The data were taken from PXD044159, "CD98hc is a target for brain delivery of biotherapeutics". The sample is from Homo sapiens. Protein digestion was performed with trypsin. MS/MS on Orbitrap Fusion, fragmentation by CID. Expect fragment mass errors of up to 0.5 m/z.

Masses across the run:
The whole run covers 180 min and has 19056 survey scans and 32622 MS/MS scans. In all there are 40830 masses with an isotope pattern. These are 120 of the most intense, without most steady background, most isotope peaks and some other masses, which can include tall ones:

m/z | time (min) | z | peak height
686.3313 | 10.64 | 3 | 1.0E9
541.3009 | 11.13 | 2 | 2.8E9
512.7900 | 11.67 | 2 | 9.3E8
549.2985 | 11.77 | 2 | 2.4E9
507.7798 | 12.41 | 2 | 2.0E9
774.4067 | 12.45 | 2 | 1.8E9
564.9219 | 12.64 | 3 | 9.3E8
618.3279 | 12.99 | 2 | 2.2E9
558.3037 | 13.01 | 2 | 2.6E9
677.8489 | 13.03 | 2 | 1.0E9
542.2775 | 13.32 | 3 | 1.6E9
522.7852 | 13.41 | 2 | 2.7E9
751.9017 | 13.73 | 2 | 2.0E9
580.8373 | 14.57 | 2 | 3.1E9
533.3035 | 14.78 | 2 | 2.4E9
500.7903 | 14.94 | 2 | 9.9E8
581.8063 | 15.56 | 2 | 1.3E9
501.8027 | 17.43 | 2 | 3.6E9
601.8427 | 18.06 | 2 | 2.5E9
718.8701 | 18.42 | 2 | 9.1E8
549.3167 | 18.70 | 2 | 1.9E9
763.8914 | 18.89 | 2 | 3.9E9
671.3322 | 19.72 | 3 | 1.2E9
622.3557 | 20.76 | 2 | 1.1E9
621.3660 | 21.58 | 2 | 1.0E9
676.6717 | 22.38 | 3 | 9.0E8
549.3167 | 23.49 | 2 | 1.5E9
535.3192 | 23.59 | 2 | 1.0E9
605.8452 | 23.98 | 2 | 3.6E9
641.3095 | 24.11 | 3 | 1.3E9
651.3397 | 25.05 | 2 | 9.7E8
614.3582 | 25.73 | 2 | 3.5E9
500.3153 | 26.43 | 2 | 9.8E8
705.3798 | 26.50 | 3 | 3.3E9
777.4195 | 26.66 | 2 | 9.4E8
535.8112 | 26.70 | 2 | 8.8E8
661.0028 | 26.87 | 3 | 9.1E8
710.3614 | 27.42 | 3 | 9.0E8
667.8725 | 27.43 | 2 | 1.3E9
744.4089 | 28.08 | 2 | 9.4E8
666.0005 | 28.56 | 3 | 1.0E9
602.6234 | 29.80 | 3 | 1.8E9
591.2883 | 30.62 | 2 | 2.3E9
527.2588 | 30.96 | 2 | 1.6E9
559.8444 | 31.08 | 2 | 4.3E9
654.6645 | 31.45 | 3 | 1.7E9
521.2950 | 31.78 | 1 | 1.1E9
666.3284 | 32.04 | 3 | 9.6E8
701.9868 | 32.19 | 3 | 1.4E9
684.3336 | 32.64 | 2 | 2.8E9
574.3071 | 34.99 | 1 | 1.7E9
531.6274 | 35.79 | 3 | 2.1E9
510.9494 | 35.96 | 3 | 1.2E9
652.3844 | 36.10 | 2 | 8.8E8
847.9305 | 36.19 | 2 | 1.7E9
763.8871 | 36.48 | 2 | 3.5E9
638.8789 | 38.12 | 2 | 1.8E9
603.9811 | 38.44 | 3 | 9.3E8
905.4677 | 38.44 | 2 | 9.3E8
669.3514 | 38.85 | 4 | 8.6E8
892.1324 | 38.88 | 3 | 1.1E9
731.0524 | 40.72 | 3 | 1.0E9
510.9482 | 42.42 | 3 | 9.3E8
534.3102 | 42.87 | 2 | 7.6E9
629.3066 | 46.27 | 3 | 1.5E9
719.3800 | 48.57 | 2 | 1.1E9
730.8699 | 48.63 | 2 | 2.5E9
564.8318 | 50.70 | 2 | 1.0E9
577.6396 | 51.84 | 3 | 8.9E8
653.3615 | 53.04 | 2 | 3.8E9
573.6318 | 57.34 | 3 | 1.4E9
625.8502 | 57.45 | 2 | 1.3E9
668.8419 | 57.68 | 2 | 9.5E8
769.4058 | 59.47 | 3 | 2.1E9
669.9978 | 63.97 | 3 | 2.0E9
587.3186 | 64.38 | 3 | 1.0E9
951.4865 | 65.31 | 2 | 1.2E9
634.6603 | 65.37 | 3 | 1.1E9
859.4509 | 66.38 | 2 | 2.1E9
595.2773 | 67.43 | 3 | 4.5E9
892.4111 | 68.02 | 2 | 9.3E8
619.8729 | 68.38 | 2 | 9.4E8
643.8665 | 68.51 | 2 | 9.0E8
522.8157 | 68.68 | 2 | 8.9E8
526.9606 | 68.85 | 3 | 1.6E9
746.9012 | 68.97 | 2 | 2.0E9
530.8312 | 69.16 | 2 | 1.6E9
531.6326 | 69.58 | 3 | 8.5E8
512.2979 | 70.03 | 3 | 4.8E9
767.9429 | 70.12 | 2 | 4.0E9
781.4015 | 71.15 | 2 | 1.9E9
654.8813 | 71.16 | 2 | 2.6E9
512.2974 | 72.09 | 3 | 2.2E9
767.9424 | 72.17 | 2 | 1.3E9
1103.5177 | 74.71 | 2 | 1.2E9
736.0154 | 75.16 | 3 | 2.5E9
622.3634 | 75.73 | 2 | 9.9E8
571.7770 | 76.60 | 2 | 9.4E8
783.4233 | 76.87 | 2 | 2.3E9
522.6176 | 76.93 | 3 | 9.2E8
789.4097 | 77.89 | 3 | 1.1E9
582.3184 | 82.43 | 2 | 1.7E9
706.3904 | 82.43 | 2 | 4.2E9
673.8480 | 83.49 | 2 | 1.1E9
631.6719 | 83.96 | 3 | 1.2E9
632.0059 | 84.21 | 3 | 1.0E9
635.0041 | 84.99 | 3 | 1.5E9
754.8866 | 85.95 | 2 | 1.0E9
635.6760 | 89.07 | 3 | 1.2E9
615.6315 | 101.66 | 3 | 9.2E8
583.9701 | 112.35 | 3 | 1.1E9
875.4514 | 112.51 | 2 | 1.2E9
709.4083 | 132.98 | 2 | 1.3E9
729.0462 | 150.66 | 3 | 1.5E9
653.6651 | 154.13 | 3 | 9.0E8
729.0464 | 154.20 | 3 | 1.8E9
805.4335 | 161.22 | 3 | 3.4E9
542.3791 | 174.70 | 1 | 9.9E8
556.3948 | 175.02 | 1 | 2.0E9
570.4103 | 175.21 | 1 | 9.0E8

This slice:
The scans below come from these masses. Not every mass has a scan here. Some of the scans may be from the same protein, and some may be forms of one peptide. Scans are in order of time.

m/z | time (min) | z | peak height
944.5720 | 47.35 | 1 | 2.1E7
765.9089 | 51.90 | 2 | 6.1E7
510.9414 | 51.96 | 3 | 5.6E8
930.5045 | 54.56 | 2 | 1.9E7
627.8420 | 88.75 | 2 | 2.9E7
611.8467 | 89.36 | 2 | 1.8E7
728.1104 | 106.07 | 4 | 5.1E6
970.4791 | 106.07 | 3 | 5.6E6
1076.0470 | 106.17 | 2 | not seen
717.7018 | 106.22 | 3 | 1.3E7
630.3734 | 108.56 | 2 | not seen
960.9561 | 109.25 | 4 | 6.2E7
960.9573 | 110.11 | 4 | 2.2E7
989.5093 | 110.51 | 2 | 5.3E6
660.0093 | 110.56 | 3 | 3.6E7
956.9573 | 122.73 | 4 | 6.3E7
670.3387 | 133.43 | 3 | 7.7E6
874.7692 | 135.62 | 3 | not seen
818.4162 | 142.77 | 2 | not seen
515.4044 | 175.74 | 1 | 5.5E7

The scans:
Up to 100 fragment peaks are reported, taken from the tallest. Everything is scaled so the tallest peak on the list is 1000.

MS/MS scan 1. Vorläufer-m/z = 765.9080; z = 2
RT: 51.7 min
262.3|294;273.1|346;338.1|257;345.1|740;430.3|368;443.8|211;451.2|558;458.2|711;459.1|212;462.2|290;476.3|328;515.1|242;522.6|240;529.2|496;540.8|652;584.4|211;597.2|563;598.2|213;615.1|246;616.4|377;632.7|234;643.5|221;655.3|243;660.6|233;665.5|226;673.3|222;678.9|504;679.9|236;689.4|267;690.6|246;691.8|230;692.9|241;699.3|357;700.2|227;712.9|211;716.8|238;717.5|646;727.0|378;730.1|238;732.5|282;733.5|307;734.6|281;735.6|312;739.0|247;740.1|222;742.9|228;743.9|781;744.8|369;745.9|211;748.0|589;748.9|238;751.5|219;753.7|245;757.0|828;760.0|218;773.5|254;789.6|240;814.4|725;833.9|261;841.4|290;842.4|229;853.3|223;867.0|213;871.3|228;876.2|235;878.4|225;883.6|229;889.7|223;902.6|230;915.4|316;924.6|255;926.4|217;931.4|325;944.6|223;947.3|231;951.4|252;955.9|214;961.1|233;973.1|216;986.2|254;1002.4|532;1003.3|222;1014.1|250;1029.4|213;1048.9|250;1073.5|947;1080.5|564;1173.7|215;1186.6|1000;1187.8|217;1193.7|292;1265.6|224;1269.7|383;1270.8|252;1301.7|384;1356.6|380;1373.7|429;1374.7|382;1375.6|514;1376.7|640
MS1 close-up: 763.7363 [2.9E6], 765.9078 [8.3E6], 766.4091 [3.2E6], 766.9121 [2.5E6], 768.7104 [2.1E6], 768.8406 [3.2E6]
Putative IDs:
* [TMT6plex]-DIASTPHELYR	99%
From: Collagen alpha-2(VI) chain (COL6A2, P12110)
Peak assignments:
y2 338.1
b1 345.1
a2 430.3
y3 451.2
b2 or y7^2 458.2
b7^2 476.3
b3 529.2
b8^2 540.8
b4 616.4
b10^2 678.9
a5 689.4
y5 or b5 717.5
precursor-H2O^2 757.0
y6 814.4
y7 915.4
b7 951.4
y8 1002.4
y8 13C 1003.3
y9 1073.5
b8 1080.5
y10 1186.6
y10 13C 1187.8
b9 1193.7
b10 1356.6

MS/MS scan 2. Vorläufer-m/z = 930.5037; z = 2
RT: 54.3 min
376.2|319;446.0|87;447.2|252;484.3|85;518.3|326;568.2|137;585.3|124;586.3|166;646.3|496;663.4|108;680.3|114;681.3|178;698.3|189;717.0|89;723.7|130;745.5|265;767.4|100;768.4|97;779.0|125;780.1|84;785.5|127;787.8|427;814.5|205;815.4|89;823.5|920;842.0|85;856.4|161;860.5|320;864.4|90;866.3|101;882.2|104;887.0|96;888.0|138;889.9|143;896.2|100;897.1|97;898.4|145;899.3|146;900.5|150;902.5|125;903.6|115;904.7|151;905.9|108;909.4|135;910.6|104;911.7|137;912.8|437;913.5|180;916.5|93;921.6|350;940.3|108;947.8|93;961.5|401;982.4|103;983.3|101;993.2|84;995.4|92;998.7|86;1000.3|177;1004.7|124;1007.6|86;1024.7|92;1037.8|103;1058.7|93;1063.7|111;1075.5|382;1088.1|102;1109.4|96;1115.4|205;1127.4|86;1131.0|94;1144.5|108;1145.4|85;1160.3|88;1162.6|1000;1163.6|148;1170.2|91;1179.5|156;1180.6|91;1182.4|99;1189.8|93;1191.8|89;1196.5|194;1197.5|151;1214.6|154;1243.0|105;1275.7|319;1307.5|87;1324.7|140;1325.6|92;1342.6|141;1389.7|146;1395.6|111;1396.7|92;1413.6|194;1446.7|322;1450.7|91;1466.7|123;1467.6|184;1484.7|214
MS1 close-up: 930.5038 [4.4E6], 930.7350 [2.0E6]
Putative IDs:
* TIAQGNLSNTDVQAAK[TMT6plex]	99%
From: Cytochrome b-c1 complex subunit 2, mitochondrial (UQCRC2, P22695)
Peak assignments:
y1 376.2
y2 447.2
y3 518.3
b6-NH3 568.2
b6 585.3
y4 646.3
b7-H2O 680.3
b7-NH3 681.3
b7 698.3
y5 745.5
b8-H2O 767.4
y13^2 787.8
y14^2 823.5
y6 860.5
b9 899.3
precursor-H2O^2 921.6
y7 961.5
b10-H2O 982.4
y8 1075.5
b11 1115.4
y9 1162.6
y9 13C 1163.6
b12-H2O 1196.5
b12 1214.6
y10 1275.7
b13 1342.6
y11 1389.7
b14-H2O 1395.6
b14-H2O 13C 1396.7
b14 1413.6
y12 1446.7
b15-H2O 1466.7
b15-NH3 1467.6
b15 1484.7

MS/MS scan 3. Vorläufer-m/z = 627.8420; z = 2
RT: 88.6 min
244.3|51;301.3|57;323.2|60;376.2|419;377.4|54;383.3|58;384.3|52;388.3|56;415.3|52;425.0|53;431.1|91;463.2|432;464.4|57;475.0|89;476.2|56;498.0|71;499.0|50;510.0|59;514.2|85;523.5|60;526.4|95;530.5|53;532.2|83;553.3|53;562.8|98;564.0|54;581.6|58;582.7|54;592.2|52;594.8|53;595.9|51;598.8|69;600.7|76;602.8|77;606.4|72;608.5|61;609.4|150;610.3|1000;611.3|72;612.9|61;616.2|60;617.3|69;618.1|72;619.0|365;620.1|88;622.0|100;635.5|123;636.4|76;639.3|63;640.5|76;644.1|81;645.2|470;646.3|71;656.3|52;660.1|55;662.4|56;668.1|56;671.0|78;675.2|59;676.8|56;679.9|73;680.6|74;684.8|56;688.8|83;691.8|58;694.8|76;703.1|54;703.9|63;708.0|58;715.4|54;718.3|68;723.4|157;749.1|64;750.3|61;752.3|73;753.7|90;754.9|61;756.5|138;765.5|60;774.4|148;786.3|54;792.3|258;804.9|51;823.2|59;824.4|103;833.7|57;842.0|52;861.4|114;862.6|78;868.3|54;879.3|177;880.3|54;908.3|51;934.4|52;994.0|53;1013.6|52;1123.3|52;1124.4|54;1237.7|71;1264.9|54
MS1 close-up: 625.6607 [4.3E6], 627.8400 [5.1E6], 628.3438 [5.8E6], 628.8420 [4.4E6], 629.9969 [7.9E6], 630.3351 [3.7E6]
Putative IDs:
* SDVETIFSK[TMT6plex]	99%
From: RNA-binding protein Raly (RALY, Q9UKM9)
Peak assignments:
y1 376.2
y1 13C 377.4
b4 431.1
y2 463.2
b5-H2O 514.2
b5 532.2
y3 610.3
y3 13C 611.3
a6 617.3
precursor-H2O^2 619.0
b6 645.2
b6 13C 646.3
y4 723.4
b7-H2O 774.4
b7 792.3
y5 824.4
b8-H2O 861.4
b8-H2O 13C 862.6
b8 879.3
b8 13C 880.3

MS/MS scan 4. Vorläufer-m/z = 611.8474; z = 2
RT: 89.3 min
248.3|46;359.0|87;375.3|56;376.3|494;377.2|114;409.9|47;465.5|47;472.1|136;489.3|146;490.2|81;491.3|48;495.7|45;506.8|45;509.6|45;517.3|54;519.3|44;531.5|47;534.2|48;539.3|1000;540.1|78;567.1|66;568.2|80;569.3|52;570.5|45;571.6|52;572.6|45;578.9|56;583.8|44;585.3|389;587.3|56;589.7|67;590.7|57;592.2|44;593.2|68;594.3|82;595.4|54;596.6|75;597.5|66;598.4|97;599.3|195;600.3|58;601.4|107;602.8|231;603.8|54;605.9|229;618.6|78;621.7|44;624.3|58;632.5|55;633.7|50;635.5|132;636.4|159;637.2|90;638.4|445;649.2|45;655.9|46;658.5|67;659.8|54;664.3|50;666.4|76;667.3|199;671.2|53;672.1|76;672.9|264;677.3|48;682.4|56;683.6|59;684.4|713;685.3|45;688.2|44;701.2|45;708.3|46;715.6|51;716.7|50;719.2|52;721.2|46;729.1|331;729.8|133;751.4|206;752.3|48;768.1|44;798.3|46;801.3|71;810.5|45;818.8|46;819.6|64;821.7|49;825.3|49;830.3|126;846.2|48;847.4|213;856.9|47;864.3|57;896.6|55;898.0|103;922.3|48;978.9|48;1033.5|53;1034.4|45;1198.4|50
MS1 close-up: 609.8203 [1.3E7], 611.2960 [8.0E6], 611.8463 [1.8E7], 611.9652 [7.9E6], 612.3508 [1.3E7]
Putative IDs:
* DNELLVYK[TMT6plex]	98%
From: Serum amyloid P-component (APCS, P02743)
Peak assignments:
b3 359.0
y1 376.3
y1 13C 377.2
b4 472.1
y2 539.3
y2 13C 540.1
b5-H2O 567.1
b5-NH3 568.2
b5 585.3
precursor-H2O^2 602.8
y3 638.4
b6-H2O 666.4
b6-NH3 667.3
b6 684.4
b6 13C 685.3
y4 751.4
y4 13C 752.3
b7-NH3 830.3
b7 847.4

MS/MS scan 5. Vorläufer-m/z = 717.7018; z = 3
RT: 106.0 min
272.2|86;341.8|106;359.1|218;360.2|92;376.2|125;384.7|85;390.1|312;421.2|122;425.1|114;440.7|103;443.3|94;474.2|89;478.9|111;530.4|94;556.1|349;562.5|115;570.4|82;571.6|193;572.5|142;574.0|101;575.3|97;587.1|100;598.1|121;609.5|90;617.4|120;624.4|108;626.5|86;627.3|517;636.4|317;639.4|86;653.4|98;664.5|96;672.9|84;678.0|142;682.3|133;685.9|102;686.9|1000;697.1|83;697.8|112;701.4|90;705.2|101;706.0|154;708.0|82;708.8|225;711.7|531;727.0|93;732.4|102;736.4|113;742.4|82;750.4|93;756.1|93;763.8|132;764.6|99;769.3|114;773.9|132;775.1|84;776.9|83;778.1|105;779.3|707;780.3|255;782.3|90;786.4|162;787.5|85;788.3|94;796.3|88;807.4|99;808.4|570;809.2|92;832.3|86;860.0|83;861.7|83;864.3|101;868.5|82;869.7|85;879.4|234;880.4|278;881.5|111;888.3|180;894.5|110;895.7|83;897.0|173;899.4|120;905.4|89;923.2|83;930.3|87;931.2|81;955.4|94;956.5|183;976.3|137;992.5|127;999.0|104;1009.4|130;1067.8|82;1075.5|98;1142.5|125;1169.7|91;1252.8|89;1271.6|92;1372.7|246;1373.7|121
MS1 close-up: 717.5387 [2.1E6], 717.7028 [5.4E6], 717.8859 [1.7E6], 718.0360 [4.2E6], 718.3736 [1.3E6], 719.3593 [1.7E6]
Putative IDs:
* [TMT6plex]-GSPVSEIGWETPPPESPR	99%
From: Beta-1-syntrophin (SNTB1, Q13884)
Peak assignments:
y2 272.2
y6^2 341.8
y3 359.1
y7^2 390.1
b4 570.4
y10^2 598.1
y11^2 or b10-H2O^2 627.3
b10^2 636.4
y6 682.3
b11^2 686.9
precursor-H2O^3 711.7
y7 779.3
y7 13C 780.3
b6 786.4
b6 13C 787.5
y8 880.4
b15^2 897.0
b7 899.4
b8 956.5
y9 1009.4
b9 1142.5
b10 1271.6
b11 1372.7
b11 13C 1373.7

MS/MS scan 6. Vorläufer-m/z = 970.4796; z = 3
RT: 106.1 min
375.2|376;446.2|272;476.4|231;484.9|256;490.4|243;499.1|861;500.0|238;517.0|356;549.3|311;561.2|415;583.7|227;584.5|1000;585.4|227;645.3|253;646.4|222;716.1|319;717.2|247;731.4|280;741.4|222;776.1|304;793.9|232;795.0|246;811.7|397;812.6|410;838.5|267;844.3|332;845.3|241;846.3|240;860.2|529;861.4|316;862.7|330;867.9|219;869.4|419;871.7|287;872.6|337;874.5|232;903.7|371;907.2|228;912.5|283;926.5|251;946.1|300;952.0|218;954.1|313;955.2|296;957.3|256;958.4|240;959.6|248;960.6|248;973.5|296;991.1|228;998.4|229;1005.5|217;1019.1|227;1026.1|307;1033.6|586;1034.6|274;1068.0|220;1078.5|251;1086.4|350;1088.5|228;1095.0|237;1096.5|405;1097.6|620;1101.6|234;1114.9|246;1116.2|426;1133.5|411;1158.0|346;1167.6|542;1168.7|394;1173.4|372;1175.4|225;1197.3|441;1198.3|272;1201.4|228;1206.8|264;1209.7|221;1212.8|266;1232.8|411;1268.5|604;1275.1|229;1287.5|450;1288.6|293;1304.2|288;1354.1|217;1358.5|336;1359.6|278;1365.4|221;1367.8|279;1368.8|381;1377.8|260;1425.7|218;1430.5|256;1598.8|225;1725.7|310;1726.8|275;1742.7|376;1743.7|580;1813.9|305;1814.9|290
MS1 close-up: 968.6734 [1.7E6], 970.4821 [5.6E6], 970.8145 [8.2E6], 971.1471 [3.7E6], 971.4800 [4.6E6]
Putative IDs:
* [TMT6plex]-MAEIGEHVAPSEAANSLEQAQAAAER	99%
From: Multifunctional protein CAD (CAD, P27708)
Peak assignments:
y3 375.2
y4 446.2
y5 517.0
b3 561.2
b9^2 584.5
y6 645.3
b5 731.4
b13^2 776.1
b14^2 811.7
y8 844.3
b6 860.2
b6 13C 861.4
b15^2 869.4
y17^2 871.7
y18^2 907.2
b16^2 912.5
y19^2 957.3
b18^2 1033.6
b8-H2O 1078.5
y10 1086.4
b19-H2O^2 1088.5
b8 1096.5
b19^2 1097.6
b20^2 1133.5
b9 1167.6
b9 13C 1168.7
y11 1173.4
y23^2 1175.4
b21^2 1197.3
b22^2 1232.8
b23^2 1268.5
y25^2 1275.1
y12 1287.5
y12 13C 1288.6
y13 1358.5
y13 13C 1359.6
y17 1742.7
y18 1813.9
y18 13C 1814.9

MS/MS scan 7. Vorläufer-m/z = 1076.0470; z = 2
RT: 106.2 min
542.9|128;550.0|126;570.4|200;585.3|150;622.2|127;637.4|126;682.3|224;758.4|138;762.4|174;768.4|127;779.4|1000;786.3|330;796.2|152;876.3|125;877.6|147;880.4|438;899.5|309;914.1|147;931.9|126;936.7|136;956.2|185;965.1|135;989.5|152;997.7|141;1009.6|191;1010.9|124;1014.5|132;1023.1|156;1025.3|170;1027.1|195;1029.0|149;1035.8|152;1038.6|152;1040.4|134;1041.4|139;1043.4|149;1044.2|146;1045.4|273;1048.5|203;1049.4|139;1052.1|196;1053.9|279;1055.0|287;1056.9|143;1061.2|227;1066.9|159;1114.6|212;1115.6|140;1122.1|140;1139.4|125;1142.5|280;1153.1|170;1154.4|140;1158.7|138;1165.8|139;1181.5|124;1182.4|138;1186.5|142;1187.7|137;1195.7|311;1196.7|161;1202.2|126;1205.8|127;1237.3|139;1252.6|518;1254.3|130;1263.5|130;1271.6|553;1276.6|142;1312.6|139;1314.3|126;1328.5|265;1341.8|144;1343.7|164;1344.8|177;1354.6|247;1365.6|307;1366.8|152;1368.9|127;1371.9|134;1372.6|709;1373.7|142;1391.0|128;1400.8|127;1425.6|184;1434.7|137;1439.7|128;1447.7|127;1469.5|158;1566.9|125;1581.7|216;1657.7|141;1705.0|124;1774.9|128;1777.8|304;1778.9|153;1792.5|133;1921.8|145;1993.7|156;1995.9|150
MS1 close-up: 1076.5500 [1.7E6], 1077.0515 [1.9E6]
Same neutral mass as scan 5, in a different charge state and at about the same time. The peaks in common include that scan's b7, b9, b10, b11, y6, y7, y8 and y9.
Putative IDs:
* [TMT6plex]-GSPVSEIGWETPPPESPR	99%
From: Beta-1-syntrophin (SNTB1, Q13884)
Peak assignments:
b4 570.4
y5 585.3
y6 682.3
a6 758.4
y7-NH3 762.4
b6-H2O 768.4
y7 779.4
b6 786.3
y8 880.4
b7 899.5
y9 1009.6
precursor-H2O^2 1066.9
a9 1114.6
b9 1142.5
y10 1195.7
y10 13C 1196.7
y11 1252.6
b10 1271.6
b11-H2O 1354.6
y12 1365.6
y12 13C 1366.8
b11 1372.6
b11 13C 1373.7
b13 1566.9
y14 1581.7
b15-H2O 1774.9
y16 1777.8
y16 13C 1778.9

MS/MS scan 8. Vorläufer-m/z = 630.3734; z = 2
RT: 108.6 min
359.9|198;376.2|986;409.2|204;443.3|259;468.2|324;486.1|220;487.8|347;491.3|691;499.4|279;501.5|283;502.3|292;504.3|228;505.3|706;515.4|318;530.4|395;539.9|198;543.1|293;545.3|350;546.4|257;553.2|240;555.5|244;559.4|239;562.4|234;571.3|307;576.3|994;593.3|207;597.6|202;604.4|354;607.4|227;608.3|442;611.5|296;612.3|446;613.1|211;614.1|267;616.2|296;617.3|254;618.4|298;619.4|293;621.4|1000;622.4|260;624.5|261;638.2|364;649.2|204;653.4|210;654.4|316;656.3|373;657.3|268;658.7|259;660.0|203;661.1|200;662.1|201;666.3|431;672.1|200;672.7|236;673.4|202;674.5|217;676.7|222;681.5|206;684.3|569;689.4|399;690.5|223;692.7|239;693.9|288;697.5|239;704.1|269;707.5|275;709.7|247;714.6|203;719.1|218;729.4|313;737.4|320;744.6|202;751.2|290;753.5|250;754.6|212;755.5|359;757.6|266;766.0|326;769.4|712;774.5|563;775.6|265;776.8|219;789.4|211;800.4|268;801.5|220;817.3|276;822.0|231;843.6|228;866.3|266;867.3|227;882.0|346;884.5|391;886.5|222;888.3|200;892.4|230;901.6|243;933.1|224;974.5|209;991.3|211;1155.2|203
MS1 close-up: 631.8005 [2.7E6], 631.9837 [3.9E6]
Putative IDs:
* SILEQLAEK[TMT6plex]	99%
From: Multifunctional protein CAD (CAD, P27708)
Peak assignments:
y1 376.2
b4 443.3
y2 505.3
y7^2 530.4
b5 571.3
y3 576.3
precursor-H2O^2 621.4
b6-H2O 666.3
b6 684.3
y4 689.4
y4 13C 690.5
b7-H2O 737.4
b7 755.5
y5-NH3 800.4
b8 884.5

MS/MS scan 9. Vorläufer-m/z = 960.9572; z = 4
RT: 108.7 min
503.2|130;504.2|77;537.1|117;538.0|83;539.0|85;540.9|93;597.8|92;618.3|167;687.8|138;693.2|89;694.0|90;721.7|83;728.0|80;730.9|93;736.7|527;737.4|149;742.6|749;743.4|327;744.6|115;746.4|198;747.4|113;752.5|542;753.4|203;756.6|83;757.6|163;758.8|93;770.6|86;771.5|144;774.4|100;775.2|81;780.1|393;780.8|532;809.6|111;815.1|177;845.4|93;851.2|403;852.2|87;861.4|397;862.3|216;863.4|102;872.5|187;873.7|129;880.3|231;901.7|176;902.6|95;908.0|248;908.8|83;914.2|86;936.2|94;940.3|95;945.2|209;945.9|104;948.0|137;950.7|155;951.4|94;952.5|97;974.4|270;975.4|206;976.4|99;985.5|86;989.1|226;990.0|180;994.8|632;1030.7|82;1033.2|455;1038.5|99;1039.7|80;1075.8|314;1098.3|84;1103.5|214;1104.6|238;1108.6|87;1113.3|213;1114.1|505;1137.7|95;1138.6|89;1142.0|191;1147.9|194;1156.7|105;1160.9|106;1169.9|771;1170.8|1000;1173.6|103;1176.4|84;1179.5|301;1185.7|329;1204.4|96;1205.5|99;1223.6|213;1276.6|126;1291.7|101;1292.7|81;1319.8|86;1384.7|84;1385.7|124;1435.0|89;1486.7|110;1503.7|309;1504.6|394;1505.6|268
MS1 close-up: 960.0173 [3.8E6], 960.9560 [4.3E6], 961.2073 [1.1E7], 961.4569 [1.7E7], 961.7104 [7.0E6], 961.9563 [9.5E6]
Putative IDs:
* [TMT6plex]-DIASTPHELYRN[Deamidated]DYATM[Oxidation]LPDSTEIDQDTINR	45%
* [TMT6plex]-DIASTPHELYR[Deamidated]NDYATM[Oxidation]LPDSTEIDQDTINR	25%
From: Collagen alpha-2(VI) chain (COL6A2, P12110), if the peptide is right
Peak assignments, taking the likeliest candidate:
y4 503.2
b8^2 540.9
y5 618.3
b17^3 742.6
y6 746.4
y6 13C 747.4
y13^2 752.5
b18^3 780.1
b20^3 851.2
y7 861.4
y7 13C 862.3
b7 951.4
y8 974.4
y8 13C 975.4
b15^2 989.1
y9 1103.5
b17^2 1113.3
b18^2 1169.9
y10 1204.4
y11 1291.7
y11 13C 1292.7
y13-NH3 1486.7
y13 1503.7

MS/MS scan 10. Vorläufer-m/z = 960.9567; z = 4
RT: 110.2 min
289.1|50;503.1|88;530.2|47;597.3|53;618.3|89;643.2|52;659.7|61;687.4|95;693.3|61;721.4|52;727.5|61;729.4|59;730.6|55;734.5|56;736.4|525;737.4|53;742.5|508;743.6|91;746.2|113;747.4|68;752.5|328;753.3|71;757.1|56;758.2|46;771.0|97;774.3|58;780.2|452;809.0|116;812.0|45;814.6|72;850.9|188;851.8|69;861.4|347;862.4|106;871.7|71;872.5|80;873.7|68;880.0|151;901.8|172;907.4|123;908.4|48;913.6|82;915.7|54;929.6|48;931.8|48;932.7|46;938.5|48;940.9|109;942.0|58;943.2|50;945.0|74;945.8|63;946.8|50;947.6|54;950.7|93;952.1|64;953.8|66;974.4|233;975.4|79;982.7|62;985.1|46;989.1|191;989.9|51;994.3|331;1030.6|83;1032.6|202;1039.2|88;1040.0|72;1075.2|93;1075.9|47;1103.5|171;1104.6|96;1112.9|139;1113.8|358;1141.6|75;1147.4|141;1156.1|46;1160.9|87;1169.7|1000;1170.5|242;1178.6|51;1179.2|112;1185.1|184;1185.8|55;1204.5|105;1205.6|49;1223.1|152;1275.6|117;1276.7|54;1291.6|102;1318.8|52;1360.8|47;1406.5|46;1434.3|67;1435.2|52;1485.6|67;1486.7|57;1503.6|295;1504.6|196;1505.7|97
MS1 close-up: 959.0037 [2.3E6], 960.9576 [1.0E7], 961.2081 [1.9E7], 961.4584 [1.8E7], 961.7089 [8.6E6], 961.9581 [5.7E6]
Putative IDs:
* [TMT6plex]-DIASTPHELYRN[Deamidated]DYATM[Oxidation]LPDSTEIDQDTINR	75%
* [TMT6plex]-DIASTPHELYR[Deamidated]NDYATM[Oxidation]LPDSTEIDQDTINR	10%
From: Collagen alpha-2(VI) chain (COL6A2, P12110)
Peak assignments, taking the likeliest candidate:
y2 289.1
y4 503.1
y5 618.3
y6-NH3 729.4
b17^3 742.5
y6 746.2
y6 13C 747.4
y13^2 752.5
b18^3 780.2
y14^2 809.0
b20^3 850.9
y7 861.4
y7 13C 862.4
b21^3 880.0
b22^3 913.6
y8 974.4
y8 13C 975.4
b15^2 989.1
b24^3 994.3
b16-H2O^2 1030.6
b25^3 1032.6
b26^3 1075.2
y9 1103.5
y9 13C 1104.6
b17^2 1112.9
b28^3 1147.4
b18^2 1169.7
b29^3 1185.1
y10 1204.5
y10 13C 1205.6
b30^3 1223.1
b20^2 1275.6
y11 1291.6
y12 1406.5
b23^2 1434.3
y13-H2O 1485.6
y13 1503.6
y13 13C 1504.6

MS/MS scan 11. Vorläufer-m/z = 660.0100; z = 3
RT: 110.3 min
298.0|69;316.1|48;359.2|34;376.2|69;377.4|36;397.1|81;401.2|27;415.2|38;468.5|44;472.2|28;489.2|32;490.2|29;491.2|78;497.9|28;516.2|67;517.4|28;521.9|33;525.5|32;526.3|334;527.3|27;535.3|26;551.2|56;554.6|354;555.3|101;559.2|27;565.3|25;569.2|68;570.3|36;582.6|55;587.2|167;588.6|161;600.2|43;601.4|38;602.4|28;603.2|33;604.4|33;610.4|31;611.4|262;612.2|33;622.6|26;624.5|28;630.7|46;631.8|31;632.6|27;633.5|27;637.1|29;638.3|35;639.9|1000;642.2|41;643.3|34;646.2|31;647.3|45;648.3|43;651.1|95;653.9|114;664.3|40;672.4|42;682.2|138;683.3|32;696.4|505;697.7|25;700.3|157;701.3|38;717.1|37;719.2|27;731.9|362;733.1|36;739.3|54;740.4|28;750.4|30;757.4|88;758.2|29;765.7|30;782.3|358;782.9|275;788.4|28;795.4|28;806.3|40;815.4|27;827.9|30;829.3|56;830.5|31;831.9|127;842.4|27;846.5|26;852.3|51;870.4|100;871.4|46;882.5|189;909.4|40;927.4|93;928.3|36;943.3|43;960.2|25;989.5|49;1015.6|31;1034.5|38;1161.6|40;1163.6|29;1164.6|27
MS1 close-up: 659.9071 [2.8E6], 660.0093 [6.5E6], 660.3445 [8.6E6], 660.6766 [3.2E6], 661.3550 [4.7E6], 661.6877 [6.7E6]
Putative IDs:
* DVTVTAIGIGDM[Oxidation]FHEK[TMT6plex]	99%
From: Collagen alpha-2(VI) chain (COL6A2, P12110)
Peak assignments:
b3 316.1
y1 376.2
b4-H2O 397.1
b4 415.2
b5 516.2
b5 13C 517.4
y6^2 526.3
y7^2 or y13^3 554.6
b6-H2O 569.2
b6 587.2
y14^3 588.6
y8^2 611.4
y9^2 639.9
precursor-H2O^3 653.9
y10^2 696.4
b7 700.3
b7 13C 701.3
y11^2 731.9
b8 757.4
b8 13C 758.2
y12^2 782.3
y13^2 831.9
b9 870.4
b9 13C 871.4
y14^2 882.5
b10 927.4
b10 13C 928.3

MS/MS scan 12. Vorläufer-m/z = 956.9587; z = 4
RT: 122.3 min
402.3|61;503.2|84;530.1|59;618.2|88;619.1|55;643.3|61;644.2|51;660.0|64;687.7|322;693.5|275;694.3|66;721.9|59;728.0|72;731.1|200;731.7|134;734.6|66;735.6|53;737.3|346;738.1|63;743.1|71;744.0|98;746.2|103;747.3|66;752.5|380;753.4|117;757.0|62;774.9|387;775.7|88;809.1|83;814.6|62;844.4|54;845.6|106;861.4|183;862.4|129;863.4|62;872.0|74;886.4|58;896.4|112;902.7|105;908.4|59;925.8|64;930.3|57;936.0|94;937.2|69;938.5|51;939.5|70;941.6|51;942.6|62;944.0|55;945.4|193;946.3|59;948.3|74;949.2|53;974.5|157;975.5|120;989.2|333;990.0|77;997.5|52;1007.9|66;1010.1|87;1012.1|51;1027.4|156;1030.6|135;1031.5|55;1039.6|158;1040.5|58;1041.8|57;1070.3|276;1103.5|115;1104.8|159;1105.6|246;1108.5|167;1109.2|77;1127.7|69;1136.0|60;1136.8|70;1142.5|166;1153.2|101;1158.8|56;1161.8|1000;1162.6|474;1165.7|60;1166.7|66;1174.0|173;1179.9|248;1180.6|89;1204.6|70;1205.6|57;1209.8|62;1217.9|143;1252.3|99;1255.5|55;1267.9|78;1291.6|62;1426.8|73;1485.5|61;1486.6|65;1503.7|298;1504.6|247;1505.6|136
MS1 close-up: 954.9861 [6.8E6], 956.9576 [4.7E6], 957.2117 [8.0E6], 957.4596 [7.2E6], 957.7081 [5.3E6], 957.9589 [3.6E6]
Putative IDs:
* [TMT6plex]-DIASTPHELYRN[Deamidated]DYATMLPDSTEIDQDTINR	75%
* [TMT6plex]-DIASTPHELYR[Deamidated]NDYATMLPDSTEIDQDTINR	5%
From: Collagen alpha-2(VI) chain (COL6A2, P12110), if the peptide is right
Peak assignments, taking the likeliest candidate:
y3 402.3
y4 503.2
y5 618.2
b16^3 693.5
b17^3 737.3
y6 746.2
y13^2 752.5
b18^3 774.9
y14^2 809.1
b20^3 845.6
y7 861.4
y7 13C 862.4
y8 974.5
y8 13C 975.5
b15^2 989.2
b25^3 1027.4
b16-H2O^2 1030.6
b16^2 1039.6
y9 1103.5
b17^2 1104.8
b27^3 1108.5
b18^2 1161.8
b29^3 1179.9
y10 1204.6
y10 13C 1205.6
b30^3 1217.9
y11 1291.6
y13-NH3 1486.6
y13 1503.7
y13 13C 1504.6

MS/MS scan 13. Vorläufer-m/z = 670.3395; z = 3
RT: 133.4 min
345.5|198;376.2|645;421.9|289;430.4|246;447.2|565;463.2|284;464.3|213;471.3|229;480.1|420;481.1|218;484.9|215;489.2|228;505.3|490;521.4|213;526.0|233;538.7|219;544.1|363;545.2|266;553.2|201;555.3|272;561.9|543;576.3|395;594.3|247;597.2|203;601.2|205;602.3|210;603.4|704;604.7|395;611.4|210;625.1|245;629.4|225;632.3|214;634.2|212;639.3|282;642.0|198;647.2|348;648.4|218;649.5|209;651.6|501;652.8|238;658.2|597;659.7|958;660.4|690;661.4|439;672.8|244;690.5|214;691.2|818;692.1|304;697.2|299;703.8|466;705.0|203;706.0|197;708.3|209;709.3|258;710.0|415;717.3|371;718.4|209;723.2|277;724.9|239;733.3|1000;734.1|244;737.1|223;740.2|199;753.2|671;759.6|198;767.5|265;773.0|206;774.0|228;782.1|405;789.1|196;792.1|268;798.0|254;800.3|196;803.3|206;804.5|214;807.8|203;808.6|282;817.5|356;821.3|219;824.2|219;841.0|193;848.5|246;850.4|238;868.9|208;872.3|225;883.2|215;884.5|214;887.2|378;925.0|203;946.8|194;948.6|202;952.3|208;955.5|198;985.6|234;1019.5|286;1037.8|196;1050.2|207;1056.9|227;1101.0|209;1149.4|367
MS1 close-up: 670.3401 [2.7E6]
Putative IDs:
* DSPDEFPVYVGINEAK[TMT6plex]	99%
From: Histone PARylation factor 1 (HPF1, Q9NWY4)
Peak assignments:
y1 376.2
y2 447.2
b5 544.1
y8^2 561.9
y3 576.3
y9^2 611.4
y10^2 659.7
b6 691.2
b6 13C 692.1
b13^2 717.3
y11^2 733.3
b14^2 782.1
y12^2 798.0
y5 803.3
b15^2 817.5
b10 1149.4

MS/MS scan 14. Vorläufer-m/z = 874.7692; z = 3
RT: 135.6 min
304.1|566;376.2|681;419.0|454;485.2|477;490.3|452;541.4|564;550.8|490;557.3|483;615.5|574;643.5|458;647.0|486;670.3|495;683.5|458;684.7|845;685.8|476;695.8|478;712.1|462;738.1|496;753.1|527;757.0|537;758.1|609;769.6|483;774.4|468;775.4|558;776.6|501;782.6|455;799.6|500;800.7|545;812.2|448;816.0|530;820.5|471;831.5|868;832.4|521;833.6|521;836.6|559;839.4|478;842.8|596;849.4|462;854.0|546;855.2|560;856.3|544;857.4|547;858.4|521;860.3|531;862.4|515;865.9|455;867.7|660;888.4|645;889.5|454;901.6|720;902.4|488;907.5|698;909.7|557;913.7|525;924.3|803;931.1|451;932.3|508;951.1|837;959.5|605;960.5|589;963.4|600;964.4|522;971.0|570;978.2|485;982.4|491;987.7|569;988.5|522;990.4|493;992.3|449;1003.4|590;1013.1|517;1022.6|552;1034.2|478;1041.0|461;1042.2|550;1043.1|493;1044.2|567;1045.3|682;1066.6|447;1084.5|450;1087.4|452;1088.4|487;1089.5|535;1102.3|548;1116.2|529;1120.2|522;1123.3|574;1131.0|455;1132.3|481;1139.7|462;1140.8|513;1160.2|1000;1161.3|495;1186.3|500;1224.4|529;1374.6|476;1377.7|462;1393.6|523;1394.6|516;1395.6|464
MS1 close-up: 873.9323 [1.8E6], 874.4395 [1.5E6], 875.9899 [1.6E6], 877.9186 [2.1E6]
Putative IDs:
* [TMT6plex]-VGVVQ[Deamidated]YSHEGTFEAIQLDDER	70%
From: Collagen alpha-2(VI) chain (COL6A2, P12110), if the peptide is right
Peak assignments:
y2 304.1
y3 419.0
b3 485.2
y6 775.4
y7 888.4
y7 13C 889.5
y8 959.5
b7 963.4
b17^2 1045.3
y9 1088.4
b19^2 1160.2
y12 1393.6
y12 13C 1394.6

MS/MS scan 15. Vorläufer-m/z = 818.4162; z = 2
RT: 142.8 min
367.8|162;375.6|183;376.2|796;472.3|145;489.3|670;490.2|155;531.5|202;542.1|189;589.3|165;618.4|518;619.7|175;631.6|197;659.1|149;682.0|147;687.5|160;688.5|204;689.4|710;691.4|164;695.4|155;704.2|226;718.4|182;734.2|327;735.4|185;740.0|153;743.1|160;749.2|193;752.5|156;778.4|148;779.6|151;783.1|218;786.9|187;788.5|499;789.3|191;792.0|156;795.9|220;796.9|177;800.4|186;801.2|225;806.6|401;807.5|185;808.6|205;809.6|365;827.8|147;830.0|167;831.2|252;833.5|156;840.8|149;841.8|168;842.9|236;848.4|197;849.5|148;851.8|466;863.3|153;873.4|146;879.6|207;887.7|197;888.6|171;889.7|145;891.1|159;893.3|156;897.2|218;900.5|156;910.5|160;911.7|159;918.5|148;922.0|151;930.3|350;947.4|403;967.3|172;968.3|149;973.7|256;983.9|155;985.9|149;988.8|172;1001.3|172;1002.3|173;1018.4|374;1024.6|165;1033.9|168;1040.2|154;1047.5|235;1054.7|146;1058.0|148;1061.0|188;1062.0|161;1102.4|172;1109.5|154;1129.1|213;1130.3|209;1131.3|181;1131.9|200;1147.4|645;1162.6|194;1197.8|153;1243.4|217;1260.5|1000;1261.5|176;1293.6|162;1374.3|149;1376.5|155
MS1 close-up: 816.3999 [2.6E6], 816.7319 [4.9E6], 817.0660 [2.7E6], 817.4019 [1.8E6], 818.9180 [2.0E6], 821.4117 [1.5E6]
Putative IDs:
* DLNMDC[Carbamidomethyl]VVAEIK[TMT6plex]	99%
Peak assignments:
y1 376.2
y2-NH3 472.3
y2 489.3
y2 13C 490.2
b5 589.3
y3 618.4
y4 689.4
b6 749.2
y5 788.5
y5 13C 789.3
precursor-H2O^2 809.6
b8-NH3 930.3
b8 947.4
b9-NH3 1001.3
b9 1018.4
y7 1047.5
b10 1147.4
y8 1162.6
b11 1260.5
b11 13C 1261.5
y9 1293.6

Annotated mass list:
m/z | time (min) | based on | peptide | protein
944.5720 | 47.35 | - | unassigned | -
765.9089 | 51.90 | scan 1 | [TMT6plex]-DIASTPHELYR | COL6A2
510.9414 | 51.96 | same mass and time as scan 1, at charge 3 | [TMT6plex]-DIASTPHELYR | COL6A2
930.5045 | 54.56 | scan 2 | TIAQGNLSNTDVQAAK[TMT6plex] | UQCRC2
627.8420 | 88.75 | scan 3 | SDVETIFSK[TMT6plex] | RALY
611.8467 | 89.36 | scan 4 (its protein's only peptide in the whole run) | DNELLVYK[TMT6plex] | APCS (rests on one peptide)
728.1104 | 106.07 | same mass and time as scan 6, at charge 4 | [TMT6plex]-MAEIGEHVAPSEAANSLEQAQAAAER | CAD
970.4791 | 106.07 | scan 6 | [TMT6plex]-MAEIGEHVAPSEAANSLEQAQAAAER | CAD
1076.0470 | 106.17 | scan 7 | [TMT6plex]-GSPVSEIGWETPPPESPR | SNTB1
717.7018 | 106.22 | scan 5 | [TMT6plex]-GSPVSEIGWETPPPESPR | SNTB1
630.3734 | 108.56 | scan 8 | SILEQLAEK[TMT6plex] | CAD
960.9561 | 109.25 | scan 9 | [TMT6plex]-DIASTPHELYRN[Deamidated]DYATM[Oxidation]LPDSTEIDQDTINR (only a guess) | COL6A2, if the peptide is right
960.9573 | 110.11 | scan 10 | [TMT6plex]-DIASTPHELYRN[Deamidated]DYATM[Oxidation]LPDSTEIDQDTINR (site uncertain) | COL6A2
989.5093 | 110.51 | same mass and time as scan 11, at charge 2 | DVTVTAIGIGDM[Oxidation]FHEK[TMT6plex] | COL6A2
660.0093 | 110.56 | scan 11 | DVTVTAIGIGDM[Oxidation]FHEK[TMT6plex] | COL6A2
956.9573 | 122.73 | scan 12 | [TMT6plex]-DIASTPHELYRN[Deamidated]DYATMLPDSTEIDQDTINR (uncertain) | COL6A2, if the peptide is right
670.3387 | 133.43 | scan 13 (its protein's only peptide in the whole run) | DSPDEFPVYVGINEAK[TMT6plex] | HPF1 (rests on one peptide)
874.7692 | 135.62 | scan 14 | [TMT6plex]-VGVVQ[Deamidated]YSHEGTFEAIQLDDER (uncertain) | COL6A2, if the peptide is right
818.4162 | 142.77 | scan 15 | DLNMDC[Carbamidomethyl]VVAEIK[TMT6plex] | -
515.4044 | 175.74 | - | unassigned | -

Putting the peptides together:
- Scans 1, 10 and 11: 3 peptides of Collagen alpha-2(VI) chain (COL6A2, P12110). These scans cover residues 203-233 and 751-766 of its 1019 residues. Scans 9, 12 and 14 may belong here too.
- Scans 6 and 8: 2 peptides of Multifunctional protein CAD (CAD, P27708). These scans cover residues 522-547 and 1379-1387 of its 2225 residues.